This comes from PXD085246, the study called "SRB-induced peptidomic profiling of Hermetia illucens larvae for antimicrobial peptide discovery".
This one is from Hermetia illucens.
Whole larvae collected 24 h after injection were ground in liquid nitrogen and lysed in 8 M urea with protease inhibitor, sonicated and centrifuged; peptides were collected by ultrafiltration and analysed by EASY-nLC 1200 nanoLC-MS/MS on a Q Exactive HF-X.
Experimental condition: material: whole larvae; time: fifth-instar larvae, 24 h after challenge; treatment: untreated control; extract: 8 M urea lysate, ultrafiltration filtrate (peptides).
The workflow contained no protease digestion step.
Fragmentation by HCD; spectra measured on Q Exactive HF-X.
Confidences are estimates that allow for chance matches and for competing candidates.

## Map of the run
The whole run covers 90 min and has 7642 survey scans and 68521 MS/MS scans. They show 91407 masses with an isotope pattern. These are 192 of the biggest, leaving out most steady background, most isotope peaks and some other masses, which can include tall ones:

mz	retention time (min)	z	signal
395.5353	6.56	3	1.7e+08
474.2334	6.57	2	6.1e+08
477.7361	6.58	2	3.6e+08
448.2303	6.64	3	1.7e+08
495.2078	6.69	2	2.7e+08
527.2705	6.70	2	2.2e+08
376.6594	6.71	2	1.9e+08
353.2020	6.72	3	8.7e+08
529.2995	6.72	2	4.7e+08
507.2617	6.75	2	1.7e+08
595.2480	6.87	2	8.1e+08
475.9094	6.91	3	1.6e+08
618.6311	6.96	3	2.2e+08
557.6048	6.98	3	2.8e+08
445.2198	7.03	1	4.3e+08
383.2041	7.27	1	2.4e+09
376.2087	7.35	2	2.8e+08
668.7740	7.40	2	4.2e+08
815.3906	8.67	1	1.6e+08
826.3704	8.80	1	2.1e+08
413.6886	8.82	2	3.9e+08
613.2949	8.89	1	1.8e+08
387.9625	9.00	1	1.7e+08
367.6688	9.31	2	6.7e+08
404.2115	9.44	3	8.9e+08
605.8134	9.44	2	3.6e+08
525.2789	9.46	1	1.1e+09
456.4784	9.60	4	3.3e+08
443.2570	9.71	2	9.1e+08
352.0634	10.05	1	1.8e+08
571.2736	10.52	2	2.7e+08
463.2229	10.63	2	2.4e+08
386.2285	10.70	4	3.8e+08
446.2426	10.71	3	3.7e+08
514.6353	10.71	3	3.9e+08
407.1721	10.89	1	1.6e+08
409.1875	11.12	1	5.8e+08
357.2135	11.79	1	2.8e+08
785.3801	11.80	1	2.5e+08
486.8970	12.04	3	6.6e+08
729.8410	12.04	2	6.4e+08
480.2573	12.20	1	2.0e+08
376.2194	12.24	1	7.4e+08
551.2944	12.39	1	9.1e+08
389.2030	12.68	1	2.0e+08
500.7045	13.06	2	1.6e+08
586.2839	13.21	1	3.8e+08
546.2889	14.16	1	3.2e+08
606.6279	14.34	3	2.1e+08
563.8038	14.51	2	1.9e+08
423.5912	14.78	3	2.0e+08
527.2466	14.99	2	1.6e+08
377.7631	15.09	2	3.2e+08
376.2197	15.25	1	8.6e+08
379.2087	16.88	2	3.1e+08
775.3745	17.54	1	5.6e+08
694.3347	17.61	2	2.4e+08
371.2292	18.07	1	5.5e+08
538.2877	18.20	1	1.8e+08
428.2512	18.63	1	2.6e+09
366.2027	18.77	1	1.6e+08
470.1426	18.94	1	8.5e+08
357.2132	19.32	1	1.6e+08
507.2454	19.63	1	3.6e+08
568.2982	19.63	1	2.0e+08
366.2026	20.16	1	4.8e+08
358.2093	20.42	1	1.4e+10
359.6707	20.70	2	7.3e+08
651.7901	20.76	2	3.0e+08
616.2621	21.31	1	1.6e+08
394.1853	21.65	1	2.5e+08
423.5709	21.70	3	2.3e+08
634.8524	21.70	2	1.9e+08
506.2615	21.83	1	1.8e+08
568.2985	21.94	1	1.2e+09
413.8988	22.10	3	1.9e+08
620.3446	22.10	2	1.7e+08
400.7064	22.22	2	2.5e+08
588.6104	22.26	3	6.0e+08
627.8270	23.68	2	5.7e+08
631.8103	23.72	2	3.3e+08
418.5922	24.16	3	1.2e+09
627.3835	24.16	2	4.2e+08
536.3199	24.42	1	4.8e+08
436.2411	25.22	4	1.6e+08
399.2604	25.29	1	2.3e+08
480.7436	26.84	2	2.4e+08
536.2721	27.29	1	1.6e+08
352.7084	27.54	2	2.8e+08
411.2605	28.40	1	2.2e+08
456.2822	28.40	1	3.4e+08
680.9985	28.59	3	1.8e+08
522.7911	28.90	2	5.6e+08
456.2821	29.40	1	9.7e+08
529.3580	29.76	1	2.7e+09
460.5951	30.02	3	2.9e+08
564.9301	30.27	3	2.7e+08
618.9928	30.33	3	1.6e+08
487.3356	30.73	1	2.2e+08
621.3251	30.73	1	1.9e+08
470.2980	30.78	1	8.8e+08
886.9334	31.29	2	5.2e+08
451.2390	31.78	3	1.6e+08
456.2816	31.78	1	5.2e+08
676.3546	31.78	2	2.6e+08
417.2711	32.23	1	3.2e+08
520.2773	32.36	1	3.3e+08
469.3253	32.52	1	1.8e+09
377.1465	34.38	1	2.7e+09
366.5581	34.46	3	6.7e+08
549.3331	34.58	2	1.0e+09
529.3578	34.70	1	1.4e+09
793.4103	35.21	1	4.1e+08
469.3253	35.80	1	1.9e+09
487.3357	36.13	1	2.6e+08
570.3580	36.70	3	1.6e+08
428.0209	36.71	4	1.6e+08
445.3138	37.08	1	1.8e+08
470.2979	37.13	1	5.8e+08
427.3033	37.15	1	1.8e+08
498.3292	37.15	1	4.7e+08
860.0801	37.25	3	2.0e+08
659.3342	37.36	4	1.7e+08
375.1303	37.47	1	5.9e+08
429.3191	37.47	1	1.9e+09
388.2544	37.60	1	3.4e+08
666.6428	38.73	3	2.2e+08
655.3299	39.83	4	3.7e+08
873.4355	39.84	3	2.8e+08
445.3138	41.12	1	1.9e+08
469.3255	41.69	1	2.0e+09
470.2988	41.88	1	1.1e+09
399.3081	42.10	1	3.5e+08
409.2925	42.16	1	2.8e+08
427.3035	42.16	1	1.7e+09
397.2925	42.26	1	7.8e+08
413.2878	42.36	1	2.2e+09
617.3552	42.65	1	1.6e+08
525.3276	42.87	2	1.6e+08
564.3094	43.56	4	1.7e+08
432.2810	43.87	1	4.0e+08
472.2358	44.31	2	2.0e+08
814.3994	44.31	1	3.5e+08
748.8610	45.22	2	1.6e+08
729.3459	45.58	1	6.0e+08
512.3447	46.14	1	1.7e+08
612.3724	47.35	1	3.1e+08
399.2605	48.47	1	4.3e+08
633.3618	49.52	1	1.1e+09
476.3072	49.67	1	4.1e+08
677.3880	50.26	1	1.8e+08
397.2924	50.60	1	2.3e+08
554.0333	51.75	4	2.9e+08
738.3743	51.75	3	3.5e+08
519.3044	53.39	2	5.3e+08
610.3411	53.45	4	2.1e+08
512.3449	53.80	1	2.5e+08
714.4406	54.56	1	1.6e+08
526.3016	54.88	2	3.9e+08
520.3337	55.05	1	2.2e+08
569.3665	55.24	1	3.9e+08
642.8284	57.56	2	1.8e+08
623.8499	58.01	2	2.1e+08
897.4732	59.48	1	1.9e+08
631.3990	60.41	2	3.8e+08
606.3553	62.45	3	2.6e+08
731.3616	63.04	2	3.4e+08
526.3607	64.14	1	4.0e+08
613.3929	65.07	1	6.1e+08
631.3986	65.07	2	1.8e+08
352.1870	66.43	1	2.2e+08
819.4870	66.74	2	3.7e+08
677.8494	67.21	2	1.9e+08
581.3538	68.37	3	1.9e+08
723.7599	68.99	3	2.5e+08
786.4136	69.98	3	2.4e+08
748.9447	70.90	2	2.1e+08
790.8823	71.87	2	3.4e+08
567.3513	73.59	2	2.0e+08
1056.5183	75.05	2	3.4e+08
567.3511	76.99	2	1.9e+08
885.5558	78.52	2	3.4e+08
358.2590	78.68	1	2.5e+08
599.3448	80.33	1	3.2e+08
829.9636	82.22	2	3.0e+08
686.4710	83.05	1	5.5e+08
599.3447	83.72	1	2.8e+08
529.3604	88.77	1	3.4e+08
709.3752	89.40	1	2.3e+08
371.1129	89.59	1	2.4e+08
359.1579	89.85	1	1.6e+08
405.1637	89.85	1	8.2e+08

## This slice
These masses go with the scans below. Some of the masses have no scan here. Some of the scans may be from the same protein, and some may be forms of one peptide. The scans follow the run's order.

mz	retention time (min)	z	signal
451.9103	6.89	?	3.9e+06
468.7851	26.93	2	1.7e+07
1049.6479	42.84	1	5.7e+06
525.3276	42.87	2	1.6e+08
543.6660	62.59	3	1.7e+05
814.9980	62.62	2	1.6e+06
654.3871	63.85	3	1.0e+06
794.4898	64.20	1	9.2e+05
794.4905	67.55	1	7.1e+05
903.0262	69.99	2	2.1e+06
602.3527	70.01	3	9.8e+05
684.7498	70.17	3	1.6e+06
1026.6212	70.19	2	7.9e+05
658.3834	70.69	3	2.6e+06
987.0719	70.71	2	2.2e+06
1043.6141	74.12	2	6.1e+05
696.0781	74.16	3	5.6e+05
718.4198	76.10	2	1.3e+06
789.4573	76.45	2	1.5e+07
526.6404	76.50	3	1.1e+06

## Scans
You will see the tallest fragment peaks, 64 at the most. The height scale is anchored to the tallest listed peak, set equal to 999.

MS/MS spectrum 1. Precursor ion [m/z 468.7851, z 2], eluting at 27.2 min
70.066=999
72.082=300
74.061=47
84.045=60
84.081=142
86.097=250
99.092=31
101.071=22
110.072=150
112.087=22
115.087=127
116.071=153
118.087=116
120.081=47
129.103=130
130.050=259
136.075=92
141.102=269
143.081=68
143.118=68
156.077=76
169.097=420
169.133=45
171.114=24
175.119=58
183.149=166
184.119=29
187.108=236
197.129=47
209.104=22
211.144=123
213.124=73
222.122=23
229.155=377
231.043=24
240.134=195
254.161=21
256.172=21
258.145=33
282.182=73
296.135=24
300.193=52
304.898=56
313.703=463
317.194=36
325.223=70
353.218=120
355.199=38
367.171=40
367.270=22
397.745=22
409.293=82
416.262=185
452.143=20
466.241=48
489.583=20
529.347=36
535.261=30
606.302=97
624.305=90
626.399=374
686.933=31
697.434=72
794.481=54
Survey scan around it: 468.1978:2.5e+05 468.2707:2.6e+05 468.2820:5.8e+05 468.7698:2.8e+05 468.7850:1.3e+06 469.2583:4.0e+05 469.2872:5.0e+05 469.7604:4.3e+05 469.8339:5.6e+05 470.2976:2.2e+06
Proposed sequence: AAPAPIVAAR
Est. probability: 98%
Competing matches: n/a
Fragment ions: imm. P = 70.066, y6^2+ = 313.703, int(AP) = 169.097, y6 = 626.399, imm. V = 72.082, int(AP-CO) = 141.102, imm. L/I = 86.097, b3 = 240.134, y4 = 416.262, int(PI-CO) = 183.149, a2 = 115.087, int(PI) = 211.144, int(API) = 282.182, y7 = 697.434, int(VA-CO) = 143.118, b2 = 143.081, y1 = 175.119, y8 = 794.481, y3 = 317.194, y5 = 529.347, int(VA) = 171.114, b3-H2O = 222.122, imm. R-NH3 = 112.087, y8^2+ = 397.745

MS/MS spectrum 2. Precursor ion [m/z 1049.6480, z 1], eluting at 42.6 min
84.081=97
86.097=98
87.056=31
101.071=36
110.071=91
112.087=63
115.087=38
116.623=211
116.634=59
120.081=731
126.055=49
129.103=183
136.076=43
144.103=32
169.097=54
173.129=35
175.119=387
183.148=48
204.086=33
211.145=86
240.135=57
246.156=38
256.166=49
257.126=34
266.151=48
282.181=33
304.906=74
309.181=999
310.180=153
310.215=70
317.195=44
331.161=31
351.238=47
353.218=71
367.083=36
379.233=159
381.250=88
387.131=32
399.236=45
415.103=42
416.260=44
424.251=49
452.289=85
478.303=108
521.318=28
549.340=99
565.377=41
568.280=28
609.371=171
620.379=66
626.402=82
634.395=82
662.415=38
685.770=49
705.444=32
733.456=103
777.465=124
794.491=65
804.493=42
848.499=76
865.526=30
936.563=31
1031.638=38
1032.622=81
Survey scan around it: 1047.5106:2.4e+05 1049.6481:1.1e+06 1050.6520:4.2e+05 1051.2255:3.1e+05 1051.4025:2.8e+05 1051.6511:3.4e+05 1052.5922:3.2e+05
Relative to scan 1, this peptide measures about 113.09 Da heavier. Recurring here: scan 1's y1, y3, y4, y6 and y8. Shifted by that mass: that scan's b2 to 256.166 (b3 here), b3 to 353.218 (b4 here).
Proposed sequence: LAAPAPIVAAR
Est. probability: 99%
Competing matches: n/a
Fragment ions: y1 = 175.119, y6-NH3 = 609.371, int(PAPI) = 379.233, y8-NH3 = 777.465, int(PAPIV) = 478.303, b8 = 733.456, int(PAPIVA) = 549.340, imm. L/I = 86.097, int(APIV) = 381.250, int(PIVAA) = 452.289, b7 = 634.395, y6 = 626.402, prec-NH3 = 1032.622, y9-NH3 = 848.499, b4 = 353.218, int(PIV) = 310.215, y8 = 794.491, imm. R-NH3 = 112.087, int(AAP) = 240.135, b5 = 424.251, b3 = 256.166, int(PAP) = 266.151, y4 = 416.260, y3 = 317.195, b9 = 804.493, prec-H2O = 1031.638, y2 = 246.156, int(API) = 282.181, y10 = 936.563, y9 = 865.526, b6 = 521.318

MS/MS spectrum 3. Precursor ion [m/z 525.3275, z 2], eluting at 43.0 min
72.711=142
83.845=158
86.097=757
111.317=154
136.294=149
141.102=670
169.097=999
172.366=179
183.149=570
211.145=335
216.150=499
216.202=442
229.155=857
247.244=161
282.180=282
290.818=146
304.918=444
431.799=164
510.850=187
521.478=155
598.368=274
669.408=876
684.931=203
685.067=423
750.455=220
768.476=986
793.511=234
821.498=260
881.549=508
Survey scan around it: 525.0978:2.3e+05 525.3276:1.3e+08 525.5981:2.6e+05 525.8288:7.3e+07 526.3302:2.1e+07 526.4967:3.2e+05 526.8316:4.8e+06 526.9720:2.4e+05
Proposed sequence: APIVAARAAPL
Est. probability: 98%
Competing matches: n/a
Fragment ions: b2 = 169.097, y8 = 768.476, y7 = 669.408, y2 = 229.155, imm. L/I = 86.097, a2 = 141.102, y9 = 881.549, y2-H2O = 211.145, b3 = 282.180, y6 = 598.368, b9 = 821.498, b8 = 750.455

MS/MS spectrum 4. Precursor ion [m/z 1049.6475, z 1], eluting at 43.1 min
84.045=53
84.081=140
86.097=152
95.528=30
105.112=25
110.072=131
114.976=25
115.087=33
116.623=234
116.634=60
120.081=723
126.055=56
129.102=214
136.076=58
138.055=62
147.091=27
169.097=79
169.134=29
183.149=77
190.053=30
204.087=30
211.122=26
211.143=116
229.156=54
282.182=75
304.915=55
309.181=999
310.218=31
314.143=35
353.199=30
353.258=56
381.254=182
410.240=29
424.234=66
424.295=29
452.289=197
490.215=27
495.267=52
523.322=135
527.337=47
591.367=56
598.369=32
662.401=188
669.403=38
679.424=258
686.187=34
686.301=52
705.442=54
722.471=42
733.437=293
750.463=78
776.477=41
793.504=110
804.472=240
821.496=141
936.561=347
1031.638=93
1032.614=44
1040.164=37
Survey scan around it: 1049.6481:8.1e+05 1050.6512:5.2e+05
Same neutral mass as scan 3, at another charge and at about the same time. Recurring here: scan 3's b2, b3, b8, b9, y2, y6 and y7.
Proposed sequence: APIVAARAAPL
Est. probability: 90%
Competing matches: APVLAARAAPL (10%)
The evidence is split between these peptides.
Fragment ions for the first candidate: b8-NH3 = 733.437, b7 = 679.424, b9-NH3 = 804.472, b5 = 452.289, b7-NH3 = 662.401, b4 = 381.254, imm. L/I = 86.097, b9 = 821.496, b6 = 523.322, y2-H2O = 211.143, a9 = 793.504, prec-H2O = 1031.638, b2 = 169.097, b8 = 750.463, b3 = 282.182, a4 = 353.258, y2 = 229.156, y5 = 527.337, prec-NH3 = 1032.614, a8 = 722.471, y7 = 669.403, y6 = 598.369, a5 = 424.295

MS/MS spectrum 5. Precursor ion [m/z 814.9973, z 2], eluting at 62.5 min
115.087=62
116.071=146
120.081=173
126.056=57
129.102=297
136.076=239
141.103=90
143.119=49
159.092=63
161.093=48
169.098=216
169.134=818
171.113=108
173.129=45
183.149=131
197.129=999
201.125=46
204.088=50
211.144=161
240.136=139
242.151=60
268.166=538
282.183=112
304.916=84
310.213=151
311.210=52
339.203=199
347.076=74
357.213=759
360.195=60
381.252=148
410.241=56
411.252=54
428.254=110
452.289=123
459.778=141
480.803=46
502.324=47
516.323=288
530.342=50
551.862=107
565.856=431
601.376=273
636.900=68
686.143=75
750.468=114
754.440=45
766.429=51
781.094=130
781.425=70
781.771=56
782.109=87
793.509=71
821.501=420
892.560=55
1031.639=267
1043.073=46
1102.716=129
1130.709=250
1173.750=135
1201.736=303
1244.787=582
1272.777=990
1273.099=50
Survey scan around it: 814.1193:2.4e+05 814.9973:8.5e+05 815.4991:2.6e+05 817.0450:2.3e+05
Against scan 3, the neutral mass is about 579.34 Da heavier. Shared peaks include that scan's b2, b3, b8 and b9.
Proposed sequence: APIVAARAAPLVAAPVAA
Est. probability: 99%
Competing matches: n/a
Fragment ions: int(PV) = 197.129, b14 = 1272.777, int(PV-CO) = 169.134, y4 = 357.213, a14 = 1244.787, int(APV) = 268.166, b12^2+ = 565.856, b9 = 821.501, b13 = 1201.736, b11^2+ = 516.323, b13^2+ = 601.376, b11 = 1031.639, b12 = 1130.709, b2 = 169.098, y4-H2O = 339.203, int(PI) = 211.144, int(PIV) = 310.213, b4 = 381.252, b10^2+ = 459.778, int(AAP) = 240.136, a13 = 1173.750, int(PI-CO) = 183.149, a12 = 1102.716, b5 = 452.289, b8 = 750.468, b3 = 282.183, y5 = 428.254, int(VA) = 171.113, a2 = 141.103, a9 = 793.509, b14^2+ = 636.900, y3-H2O = 242.151, b9^2+ = 411.252, int(VA-CO) = 143.119, y2 = 161.093

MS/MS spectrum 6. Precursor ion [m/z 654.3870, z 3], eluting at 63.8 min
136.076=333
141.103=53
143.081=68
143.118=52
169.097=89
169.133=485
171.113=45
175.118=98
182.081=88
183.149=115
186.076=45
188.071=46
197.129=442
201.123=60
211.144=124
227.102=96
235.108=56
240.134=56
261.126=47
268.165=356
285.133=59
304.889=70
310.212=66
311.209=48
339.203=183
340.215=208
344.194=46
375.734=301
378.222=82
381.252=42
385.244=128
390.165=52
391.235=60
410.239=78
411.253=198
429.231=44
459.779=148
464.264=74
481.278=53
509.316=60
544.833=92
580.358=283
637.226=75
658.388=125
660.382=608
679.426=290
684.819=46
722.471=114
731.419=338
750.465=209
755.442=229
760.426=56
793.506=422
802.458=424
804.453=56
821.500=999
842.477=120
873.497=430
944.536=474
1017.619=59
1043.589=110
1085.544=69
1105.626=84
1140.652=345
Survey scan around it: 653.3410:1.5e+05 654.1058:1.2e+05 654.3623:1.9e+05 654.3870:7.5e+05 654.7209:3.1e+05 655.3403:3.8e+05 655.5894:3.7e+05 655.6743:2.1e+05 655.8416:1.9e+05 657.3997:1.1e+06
Proposed sequence: ARAAPLVAAPVAAAAPVFAAR
Est. probability: 99%
Competing matches: n/a
Fragment ions: b9 = 821.500, y6 = 660.382, int(PV-CO) = 169.133, y10 = 944.536, int(PV) = 197.129, y9 = 873.497, y8 = 802.458, a9 = 793.506, int(APV) = 268.165, y12 = 1140.652, y7 = 731.419, b8^2+ = 375.734, b7 = 679.426, b6 = 580.358, b8 = 750.465, b7^2+ = 340.215, b9^2+ = 411.253, int(VAAP) = 339.203, b10^2+ = 459.779, int(PL) = 211.144, int(PL-CO) = 183.149, a8 = 722.471, y11 = 1043.589, y1 = 175.118, b12^2+ = 544.833, int(AP) = 169.097, int(PVAAA) = 410.239, y4 = 464.264, int(AA) = 143.081, int(PLV) = 310.212, b11^2+ = 509.316, b11 = 1017.619, int(AAP) = 240.134, int(PVAAAA) = 481.278, int(AP-CO) = 141.103, int(VA-CO) = 143.118, int(PVF) = 344.194, int(VA) = 171.113, int(APLV) = 381.252

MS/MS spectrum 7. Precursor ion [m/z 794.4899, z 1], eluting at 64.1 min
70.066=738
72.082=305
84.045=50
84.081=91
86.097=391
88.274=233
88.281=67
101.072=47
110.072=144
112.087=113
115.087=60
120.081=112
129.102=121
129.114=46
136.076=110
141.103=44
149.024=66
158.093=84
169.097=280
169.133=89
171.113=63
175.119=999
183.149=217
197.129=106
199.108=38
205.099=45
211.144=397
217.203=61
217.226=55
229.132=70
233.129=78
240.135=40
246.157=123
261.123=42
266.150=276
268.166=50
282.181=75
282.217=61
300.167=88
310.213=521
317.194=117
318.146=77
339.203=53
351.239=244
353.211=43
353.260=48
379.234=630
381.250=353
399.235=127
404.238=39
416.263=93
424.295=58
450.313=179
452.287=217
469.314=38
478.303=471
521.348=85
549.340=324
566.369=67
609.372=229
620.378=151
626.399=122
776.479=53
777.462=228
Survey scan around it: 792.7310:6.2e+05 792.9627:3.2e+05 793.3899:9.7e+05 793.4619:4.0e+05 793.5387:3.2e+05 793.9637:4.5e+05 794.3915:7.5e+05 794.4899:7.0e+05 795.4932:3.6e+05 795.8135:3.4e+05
Against scan 1, this peptide measures about 142.07 Da lighter. Recurring here: that scan's y1, y3, y4 and y6.
Proposed sequence: PAPIVAAR
Est. probability: 99%
Competing matches: n/a
Fragment ions: y1 = 175.119, imm. P = 70.066, b4 = 379.234, int(PIV) = 310.213, b5 = 478.303, int(PI) = 211.144, imm. L/I = 86.097, int(APIV) = 381.250, b6 = 549.340, imm. V = 72.082, b2 = 169.097, b3 = 266.150, a4 = 351.239, y6-NH3 = 609.372, prec-NH3 = 777.462, int(PI-CO) = 183.149, int(PIVAA) = 452.287, b7 = 620.378, y4-NH3 = 399.235, y2 = 246.157, y6 = 626.399, y3 = 317.194, imm. R-NH3 = 112.087, y4 = 416.263, a6 = 521.348, int(API) = 282.181, int(VA) = 171.113, prec-H2O = 776.479, imm. R = 129.114, a2 = 141.103

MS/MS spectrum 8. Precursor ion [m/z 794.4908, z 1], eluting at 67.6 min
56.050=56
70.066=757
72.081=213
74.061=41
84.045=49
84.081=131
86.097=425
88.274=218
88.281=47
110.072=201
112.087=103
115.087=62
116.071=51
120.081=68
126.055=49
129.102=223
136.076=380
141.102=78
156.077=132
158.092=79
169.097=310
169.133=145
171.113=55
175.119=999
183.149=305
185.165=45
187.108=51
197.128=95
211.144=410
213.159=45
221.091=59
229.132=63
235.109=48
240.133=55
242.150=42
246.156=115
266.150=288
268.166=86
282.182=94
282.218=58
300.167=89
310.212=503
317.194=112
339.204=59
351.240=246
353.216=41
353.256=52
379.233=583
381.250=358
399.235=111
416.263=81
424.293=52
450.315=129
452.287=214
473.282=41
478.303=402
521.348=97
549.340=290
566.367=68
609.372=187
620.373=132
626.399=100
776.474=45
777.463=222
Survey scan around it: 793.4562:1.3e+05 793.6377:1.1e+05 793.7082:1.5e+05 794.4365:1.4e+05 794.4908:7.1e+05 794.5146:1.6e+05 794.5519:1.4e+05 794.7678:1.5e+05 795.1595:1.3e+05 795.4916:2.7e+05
Same precursor as scan 7, but 3 min later. The peaks in common include that scan's b5, b6, b7, y1, y2, y3, y4 and y6.
Proposed sequence: PAPIVAAR
Est. probability: 99%
Competing matches: n/a
Fragment ions: y1 = 175.119, imm. P = 70.066, b4 = 379.233, int(PIV) = 310.212, imm. L/I = 86.097, int(PI) = 211.144, b5 = 478.303, int(APIV) = 381.250, b2 = 169.097, int(PI-CO) = 183.149, b6 = 549.340, b3 = 266.150, a4 = 351.240, prec-NH3 = 777.463, int(PIVAA) = 452.287, imm. V = 72.081, y6-NH3 = 609.372, b7 = 620.373, y2 = 246.156, y3 = 317.194, y4-NH3 = 399.235, imm. R-NH3 = 112.087, y6 = 626.399, a6 = 521.348, int(API) = 282.182, y4 = 416.263, a2 = 141.102, int(VA) = 171.113, prec-H2O = 776.474, int(IV-CO) = 185.165, int(IV) = 213.159, int(VAA) = 242.150

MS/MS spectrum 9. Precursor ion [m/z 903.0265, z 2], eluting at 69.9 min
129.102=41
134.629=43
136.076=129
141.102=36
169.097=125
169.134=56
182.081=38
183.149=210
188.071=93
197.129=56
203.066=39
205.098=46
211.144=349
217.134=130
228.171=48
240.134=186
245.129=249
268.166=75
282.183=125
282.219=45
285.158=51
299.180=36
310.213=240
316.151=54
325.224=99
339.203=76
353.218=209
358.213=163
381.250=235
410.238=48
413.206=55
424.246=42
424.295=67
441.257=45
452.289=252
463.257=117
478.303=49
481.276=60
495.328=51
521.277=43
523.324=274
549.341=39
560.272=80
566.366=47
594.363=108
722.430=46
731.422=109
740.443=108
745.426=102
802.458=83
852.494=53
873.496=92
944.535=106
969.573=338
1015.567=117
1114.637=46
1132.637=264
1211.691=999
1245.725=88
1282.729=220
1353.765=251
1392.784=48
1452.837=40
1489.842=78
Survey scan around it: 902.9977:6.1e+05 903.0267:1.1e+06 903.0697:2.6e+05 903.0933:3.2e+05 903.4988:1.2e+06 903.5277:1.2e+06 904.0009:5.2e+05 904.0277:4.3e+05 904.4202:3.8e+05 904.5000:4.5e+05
Proposed sequence: AAPLVAAPVAAAAPVFAARA
Est. probability: 98%
Competing matches: n/a
Fragment ions: y13 = 1211.691, b6 = 523.324, b5 = 452.289, y15 = 1353.765, int(PLV) = 310.213, int(APLV) = 381.250, y14 = 1282.729, b4 = 353.218, b3 = 240.134, int(APL) = 282.183, y11 = 1015.567, y7 = 731.422, b7 = 594.363, y10 = 944.535, a4 = 325.224, y9 = 873.496, y8 = 802.458, int(VAAP) = 339.203, int(APV) = 268.166, a5 = 424.295, int(PVAAAA) = 481.276, a6 = 495.328, int(AAAA) = 285.158, int(PVAAA) = 410.238, a7 = 566.366, y12 = 1114.637, y16 = 1452.837, int(PLVAAP) = 549.341
Likely co-fragmented peptide: SDLPFIYPLERKIDV [z=2] - b2 = 203.066, b3 = 316.151, b4 = 413.206, b5 = 560.272, y8 = 969.573, y9 = 1132.637, y10 = 1245.725, y11 = 1392.784, y12 = 1489.842

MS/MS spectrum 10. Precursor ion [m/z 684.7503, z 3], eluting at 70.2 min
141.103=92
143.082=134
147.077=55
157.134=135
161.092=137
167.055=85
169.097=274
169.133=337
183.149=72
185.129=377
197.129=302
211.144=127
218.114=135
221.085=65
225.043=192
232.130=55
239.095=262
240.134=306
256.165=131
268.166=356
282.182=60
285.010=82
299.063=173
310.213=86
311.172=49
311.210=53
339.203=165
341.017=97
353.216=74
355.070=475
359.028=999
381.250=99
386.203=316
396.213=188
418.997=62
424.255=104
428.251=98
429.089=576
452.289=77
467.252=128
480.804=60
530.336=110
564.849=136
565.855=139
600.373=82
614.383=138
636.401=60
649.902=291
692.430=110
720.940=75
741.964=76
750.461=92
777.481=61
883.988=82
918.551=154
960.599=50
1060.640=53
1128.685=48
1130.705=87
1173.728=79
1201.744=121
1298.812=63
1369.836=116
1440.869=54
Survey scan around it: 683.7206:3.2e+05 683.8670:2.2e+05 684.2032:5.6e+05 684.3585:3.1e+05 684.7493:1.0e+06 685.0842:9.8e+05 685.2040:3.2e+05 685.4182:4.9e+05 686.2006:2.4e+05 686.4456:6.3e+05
Against scan 5, this peptide measures about 423.25 Da heavier. Shared peaks include that scan's y2. Shifted by that mass, divided by the ion's charge: scan 5's b8 to 1173.728 (b13 here), b12^2+ to 777.481 (b17^2+ here).
Proposed sequence: LAAPAPIVAARAAPLVAAPVAAA
Est. probability: 90%
Competing matches: n/a
Fragment ions: b2 = 185.129, y2 = 161.092, a2 = 157.134, y2-H2O = 143.082, b3 = 256.165, b15^2+ = 692.430, b5 = 424.255, y5 = 428.251, b13 = 1173.728, b16^2+ = 741.964, b4 = 353.216, b17^2+ = 777.481, y3 = 232.130

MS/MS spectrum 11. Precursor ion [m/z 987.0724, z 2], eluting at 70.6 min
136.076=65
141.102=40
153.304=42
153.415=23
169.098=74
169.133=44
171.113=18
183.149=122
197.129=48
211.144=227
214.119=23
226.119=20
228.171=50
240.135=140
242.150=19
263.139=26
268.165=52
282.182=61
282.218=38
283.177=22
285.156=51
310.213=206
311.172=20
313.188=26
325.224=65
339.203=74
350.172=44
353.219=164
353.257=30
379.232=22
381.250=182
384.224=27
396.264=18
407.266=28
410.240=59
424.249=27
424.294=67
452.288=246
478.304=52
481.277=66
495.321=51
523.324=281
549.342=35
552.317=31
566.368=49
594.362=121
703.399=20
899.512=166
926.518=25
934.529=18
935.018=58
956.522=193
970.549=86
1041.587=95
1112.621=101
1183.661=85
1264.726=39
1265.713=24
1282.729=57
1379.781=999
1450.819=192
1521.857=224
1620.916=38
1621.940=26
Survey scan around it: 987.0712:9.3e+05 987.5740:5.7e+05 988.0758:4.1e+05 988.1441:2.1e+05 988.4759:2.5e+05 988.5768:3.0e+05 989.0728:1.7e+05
Compared with scan 9, the neutral mass is about 168.09 Da heavier. Recurring here: scan 9's b3, b4, b5, b6 and b7. Shifted by that mass: that scan's y7 to 899.512 (y9 here), y8 to 970.549 (y10 here), y9 to 1041.587 (y11 here), y10 to 1112.621 (y12 here), y11 to 1183.661 (y13 here).
Proposed sequence: AAPLVAAPVAAAAPVFAARAAP
Est. probability: 99%
Competing matches: n/a
Fragment ions: y15 = 1379.781, b6 = 523.324, b5 = 452.288, int(PL) = 211.144, y17 = 1521.857, int(PLV) = 310.213, y16 = 1450.819, int(APLV) = 381.250, y9 = 899.512, b4 = 353.219, b3 = 240.135, int(PL-CO) = 183.149, b7 = 594.362, y12 = 1112.621, y11 = 1041.587, y10 = 970.549, y13 = 1183.661, int(VAAP) = 339.203, y2-H2O = 169.098, a5 = 424.294, int(PVAAAA) = 481.277, a4 = 325.224, int(APL) = 282.182, int(PVAAA) = 410.240, y14 = 1282.729, int(APV) = 268.165, int(AAAA) = 285.156, a7 = 566.368, int(PV) = 197.129, int(PV-CO) = 169.133, y18 = 1620.916, int(PLVAAP) = 549.342, int(VAAA) = 313.188, y14-NH3 = 1265.713, int(AAA) = 214.119, int(AAAP) = 311.172, int(VAA) = 242.150, int(VA) = 171.113

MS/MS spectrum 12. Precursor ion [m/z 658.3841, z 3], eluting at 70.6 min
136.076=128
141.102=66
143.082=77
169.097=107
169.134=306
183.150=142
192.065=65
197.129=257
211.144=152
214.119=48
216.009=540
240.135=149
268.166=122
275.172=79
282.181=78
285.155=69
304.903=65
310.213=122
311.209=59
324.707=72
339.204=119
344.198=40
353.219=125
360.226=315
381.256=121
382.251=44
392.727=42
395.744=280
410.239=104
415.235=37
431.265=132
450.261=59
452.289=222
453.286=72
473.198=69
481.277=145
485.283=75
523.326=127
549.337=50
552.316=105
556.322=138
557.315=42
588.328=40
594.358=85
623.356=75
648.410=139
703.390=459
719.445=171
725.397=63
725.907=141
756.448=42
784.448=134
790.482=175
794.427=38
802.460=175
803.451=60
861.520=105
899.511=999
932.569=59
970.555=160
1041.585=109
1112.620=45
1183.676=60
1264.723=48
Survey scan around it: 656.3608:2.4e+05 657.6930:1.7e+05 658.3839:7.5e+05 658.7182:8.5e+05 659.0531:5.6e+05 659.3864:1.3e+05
Same neutral mass as scan 11, in a different charge state and at about the same time. The peaks in common include that scan's b4, b5, b6, b7, y9, y10, y11 and y12.
Proposed sequence: AAPLVAAPVAAAAPVFAARAAP
Est. probability: 99%
Competing matches: n/a
Fragment ions: y9 = 899.511, y7 = 703.390, int(PV-CO) = 169.134, int(PV) = 197.129, b5 = 452.289, b9 = 790.482, y8 = 802.460, y10 = 970.555, int(PL) = 211.144, b3 = 240.135, int(PVAAAA) = 481.277, int(PL-CO) = 183.150, y16^2+ = 725.907, y6 = 556.322, b6 = 523.326, b4 = 353.219, int(PLV) = 310.213, int(APV) = 268.166, int(VAAP) = 339.204, y11 = 1041.585, y2-H2O = 169.097, b10 = 861.520, int(PVAAA) = 410.239, b7 = 594.358, int(APL) = 282.181, b2 = 143.082, y5 = 485.283, int(AAAA) = 285.155, b11 = 932.569, y9^2+ = 450.261, int(PLVAAP) = 549.337, int(AAA) = 214.119, y12 = 1112.620, int(PVF) = 344.198, int(APVF) = 415.235

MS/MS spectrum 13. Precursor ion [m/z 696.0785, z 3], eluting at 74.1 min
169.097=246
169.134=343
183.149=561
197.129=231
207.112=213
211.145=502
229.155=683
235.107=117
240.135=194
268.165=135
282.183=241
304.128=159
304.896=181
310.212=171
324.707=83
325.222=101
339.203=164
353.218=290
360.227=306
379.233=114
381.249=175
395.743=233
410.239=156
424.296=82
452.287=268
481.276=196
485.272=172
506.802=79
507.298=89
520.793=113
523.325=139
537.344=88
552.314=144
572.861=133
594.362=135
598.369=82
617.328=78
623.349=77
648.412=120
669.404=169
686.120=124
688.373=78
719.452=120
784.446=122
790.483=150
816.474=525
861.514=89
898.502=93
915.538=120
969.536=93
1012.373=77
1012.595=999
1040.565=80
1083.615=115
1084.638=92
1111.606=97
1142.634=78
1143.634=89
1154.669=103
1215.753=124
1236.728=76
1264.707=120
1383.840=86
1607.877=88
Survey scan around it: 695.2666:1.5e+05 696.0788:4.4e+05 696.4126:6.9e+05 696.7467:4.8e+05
Against scan 12, the neutral mass is about 113.08 Da heavier. The peaks in common include that scan's b3, b4, b5, b6, b7, b9 and b10. Shifted by that mass: scan 12's y5 to 598.369 (y6 here), y6 to 669.404 (y7 here), y7 to 816.474 (y8 here), y8 to 915.538 (y9 here), y9 to 1012.595 (y10 here).
Proposed sequence: AAPLVAAPVAAAAPVFAARAAPI
Est. probability: 99%
Competing matches: n/a
Fragment ions: y10 = 1012.595, y2 = 229.155, y8 = 816.474, y2-H2O = 211.145, b4 = 353.218, b5 = 452.287, y3-H2O = 282.183, int(PVAAAA) = 481.276, b3 = 240.135, int(APLV) = 381.249, int(PLV) = 310.212, y7 = 669.404, int(VAAP) = 339.203, int(PVAAA) = 410.239, b9 = 790.483, b6 = 523.325, b7 = 594.362, int(APV) = 268.165, y9 = 915.538, y12 = 1154.669, a4 = 325.222, b10 = 861.514, y6 = 598.369, a5 = 424.296, y10^2+ = 506.802

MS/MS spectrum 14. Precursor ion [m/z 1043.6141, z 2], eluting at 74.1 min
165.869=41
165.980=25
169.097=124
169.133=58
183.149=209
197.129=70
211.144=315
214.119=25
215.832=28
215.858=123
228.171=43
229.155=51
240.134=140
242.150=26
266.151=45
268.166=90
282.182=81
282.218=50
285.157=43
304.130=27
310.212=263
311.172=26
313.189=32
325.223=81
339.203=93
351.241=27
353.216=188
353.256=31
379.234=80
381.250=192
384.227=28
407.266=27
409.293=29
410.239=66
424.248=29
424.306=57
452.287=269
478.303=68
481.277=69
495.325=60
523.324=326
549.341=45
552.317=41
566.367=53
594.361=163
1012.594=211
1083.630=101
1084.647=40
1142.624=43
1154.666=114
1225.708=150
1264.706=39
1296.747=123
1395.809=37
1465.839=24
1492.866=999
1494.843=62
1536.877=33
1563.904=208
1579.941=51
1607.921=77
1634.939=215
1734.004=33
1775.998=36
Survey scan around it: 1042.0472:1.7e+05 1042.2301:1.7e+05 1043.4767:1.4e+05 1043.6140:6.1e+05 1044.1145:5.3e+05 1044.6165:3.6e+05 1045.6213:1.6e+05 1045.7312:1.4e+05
The same neutral mass as scan 13, at another charge and at about the same time. The peaks in common include that scan's b3, b4, b5, b6, b7, y2, y10 and y12.
Proposed sequence: AAPLVAAPVAAAAPVFAARAAPI
Est. probability: 98%
Competing matches: n/a
Fragment ions: y16 = 1492.866, b6 = 523.324, y2-H2O = 211.144, b5 = 452.287, int(PLV) = 310.212, y18 = 1634.939, y10 = 1012.594, y17 = 1563.904, int(APLV) = 381.250, b4 = 353.216, b7 = 594.361, y13 = 1225.708, b3 = 240.134, int(AP) = 169.097, y14 = 1296.747, y12 = 1154.666, y11 = 1083.630, int(VAAP) = 339.203, int(APV) = 268.166, y3-H2O = 282.182, a4 = 325.223, int(PV) = 197.129, int(PVAAAA) = 481.277, int(PVAAA) = 410.239, a6 = 495.325, int(PV-CO) = 169.133, a7 = 566.367, y2 = 229.155, int(PLVAAP) = 549.341, int(AAAA) = 285.157, y15 = 1395.809, y19 = 1734.004, int(VAAA) = 313.189, int(AAAP) = 311.172, int(VAA) = 242.150, int(AAA) = 214.119

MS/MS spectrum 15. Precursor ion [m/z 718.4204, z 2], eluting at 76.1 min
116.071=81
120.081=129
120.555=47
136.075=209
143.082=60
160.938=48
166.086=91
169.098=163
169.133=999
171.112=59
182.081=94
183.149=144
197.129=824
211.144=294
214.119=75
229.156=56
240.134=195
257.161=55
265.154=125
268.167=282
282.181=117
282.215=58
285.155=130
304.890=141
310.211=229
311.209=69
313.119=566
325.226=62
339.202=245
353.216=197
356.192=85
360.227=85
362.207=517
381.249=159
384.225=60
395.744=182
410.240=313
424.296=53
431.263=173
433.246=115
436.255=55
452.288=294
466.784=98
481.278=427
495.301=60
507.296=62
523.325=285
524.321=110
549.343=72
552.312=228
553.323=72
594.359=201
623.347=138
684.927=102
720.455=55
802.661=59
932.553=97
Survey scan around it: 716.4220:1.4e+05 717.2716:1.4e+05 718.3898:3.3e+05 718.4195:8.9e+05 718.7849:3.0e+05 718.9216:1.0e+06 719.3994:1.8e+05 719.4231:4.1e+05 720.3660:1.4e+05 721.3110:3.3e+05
Relative to scan 9, this peptide measures about 369.21 Da lighter. Recurring here: that scan's b3, b4, b5, b6 and b7. Shifted by that mass: that scan's y7 to 362.207 (y3 here), y8 to 433.246 (y4 here).
Proposed sequence: AAPLVAAPVAAAAPVF
Est. probability: 99%
Competing matches: n/a
Fragment ions: y3 = 362.207, int(PVAAAA) = 481.278, int(PVAAA) = 410.240, b5 = 452.288, b6 = 523.325, int(APV) = 268.167, int(VAAP) = 339.202, int(PLV) = 310.211, b7 = 594.359, b4 = 353.216, b3 = 240.134, int(APLV) = 381.249, int(AAAA) = 285.155, imm. F = 120.081, y2 = 265.154, int(APL) = 282.181, y4 = 433.246, b11 = 932.553, y1 = 166.086, int(AAA) = 214.119, int(PLVAAP) = 549.343, a4 = 325.226, b2 = 143.082

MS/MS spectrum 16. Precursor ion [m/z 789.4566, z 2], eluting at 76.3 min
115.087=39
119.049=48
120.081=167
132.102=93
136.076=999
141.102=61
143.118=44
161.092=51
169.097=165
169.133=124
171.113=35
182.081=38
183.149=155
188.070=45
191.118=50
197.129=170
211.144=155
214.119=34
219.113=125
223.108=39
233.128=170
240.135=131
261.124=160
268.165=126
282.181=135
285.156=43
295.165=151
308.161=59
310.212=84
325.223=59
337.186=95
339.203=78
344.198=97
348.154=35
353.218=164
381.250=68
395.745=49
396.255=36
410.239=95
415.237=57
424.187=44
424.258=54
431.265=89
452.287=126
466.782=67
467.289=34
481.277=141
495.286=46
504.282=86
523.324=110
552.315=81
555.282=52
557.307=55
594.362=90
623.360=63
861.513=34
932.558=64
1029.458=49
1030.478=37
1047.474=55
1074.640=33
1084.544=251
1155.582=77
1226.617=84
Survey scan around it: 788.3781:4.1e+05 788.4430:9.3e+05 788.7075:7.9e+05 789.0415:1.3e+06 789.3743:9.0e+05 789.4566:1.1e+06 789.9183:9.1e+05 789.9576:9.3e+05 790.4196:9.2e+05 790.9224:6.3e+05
Relative to scan 15, this peptide measures about 142.07 Da heavier. Recurring here: scan 15's b3, b4, b5, b6, b7 and b11. Moved by the same mass: that scan's y1 to 308.161 (y3 here), y3 to 504.282 (y5 here).
Proposed sequence: AAPLVAAPVAAAAPVFAA
Est. probability: 99%
Competing matches: n/a
Fragment ions: imm. F = 120.081, b4 = 353.218, b3 = 240.135, b5 = 452.287, b6 = 523.324, b7 = 594.362, y5 = 504.282, b11 = 932.558, a4 = 325.223, y3 = 308.161, y2 = 161.092, a2 = 115.087, b10 = 861.513, b13 = 1074.640

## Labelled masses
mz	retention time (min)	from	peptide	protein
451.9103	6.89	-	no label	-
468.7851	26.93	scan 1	AAPAPIVAAR	Larval cuticle protein A2B (A0A7R8YT67)
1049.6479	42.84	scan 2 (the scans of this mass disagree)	LAAPAPIVAAR	Larval cuticle protein A2B (A0A7R8YT67)
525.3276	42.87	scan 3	APIVAARAAPL	Larval cuticle protein A2B (A0A7R8YT67)
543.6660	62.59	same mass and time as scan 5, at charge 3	APIVAARAAPLVAAPVAA	Larval cuticle protein A2B (A0A7R8YT67)
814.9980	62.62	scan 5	APIVAARAAPLVAAPVAA	Larval cuticle protein A2B (A0A7R8YT67)
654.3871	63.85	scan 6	ARAAPLVAAPVAAAAPVFAAR	Larval cuticle protein A2B (A0A7R8YT67)
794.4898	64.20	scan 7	PAPIVAAR	Larval cuticle protein A2B (A0A7R8YT67)
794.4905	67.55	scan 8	PAPIVAAR	Larval cuticle protein A2B (A0A7R8YT67)
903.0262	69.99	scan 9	AAPLVAAPVAAAAPVFAARA	Larval cuticle protein A2B (A0A7R8YT67)
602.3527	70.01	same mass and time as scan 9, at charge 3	AAPLVAAPVAAAAPVFAARA	Larval cuticle protein A2B (A0A7R8YT67)
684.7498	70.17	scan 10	LAAPAPIVAARAAPLVAAPVAAA	Larval cuticle protein A2B (A0A7R8YT67)
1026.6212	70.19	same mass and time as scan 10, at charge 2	LAAPAPIVAARAAPLVAAPVAAA	Larval cuticle protein A2B (A0A7R8YT67)
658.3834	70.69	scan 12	AAPLVAAPVAAAAPVFAARAAP	Larval cuticle protein A2B (A0A7R8YT67)
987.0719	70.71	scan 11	AAPLVAAPVAAAAPVFAARAAP	Larval cuticle protein A2B (A0A7R8YT67)
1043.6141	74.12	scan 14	AAPLVAAPVAAAAPVFAARAAPI	Larval cuticle protein A2B (A0A7R8YT67)
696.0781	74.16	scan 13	AAPLVAAPVAAAAPVFAARAAPI	Larval cuticle protein A2B (A0A7R8YT67)
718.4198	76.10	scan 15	AAPLVAAPVAAAAPVF	Larval cuticle protein A2B (A0A7R8YT67)
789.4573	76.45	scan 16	AAPLVAAPVAAAAPVFAA	Larval cuticle protein A2B (A0A7R8YT67)
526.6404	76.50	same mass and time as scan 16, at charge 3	AAPLVAAPVAAAAPVFAA	Larval cuticle protein A2B (A0A7R8YT67)

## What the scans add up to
- Scans 1, 2, 3, 4, 5, 6, 7, 8, 9, 10, 11, 12, 13, 14, 15 and 16: 12 peptides of Larval cuticle protein A2B (HERILL_LOCUS6310, A0A7R8YT67). These scans cover residues 77-110 of its 225 residues.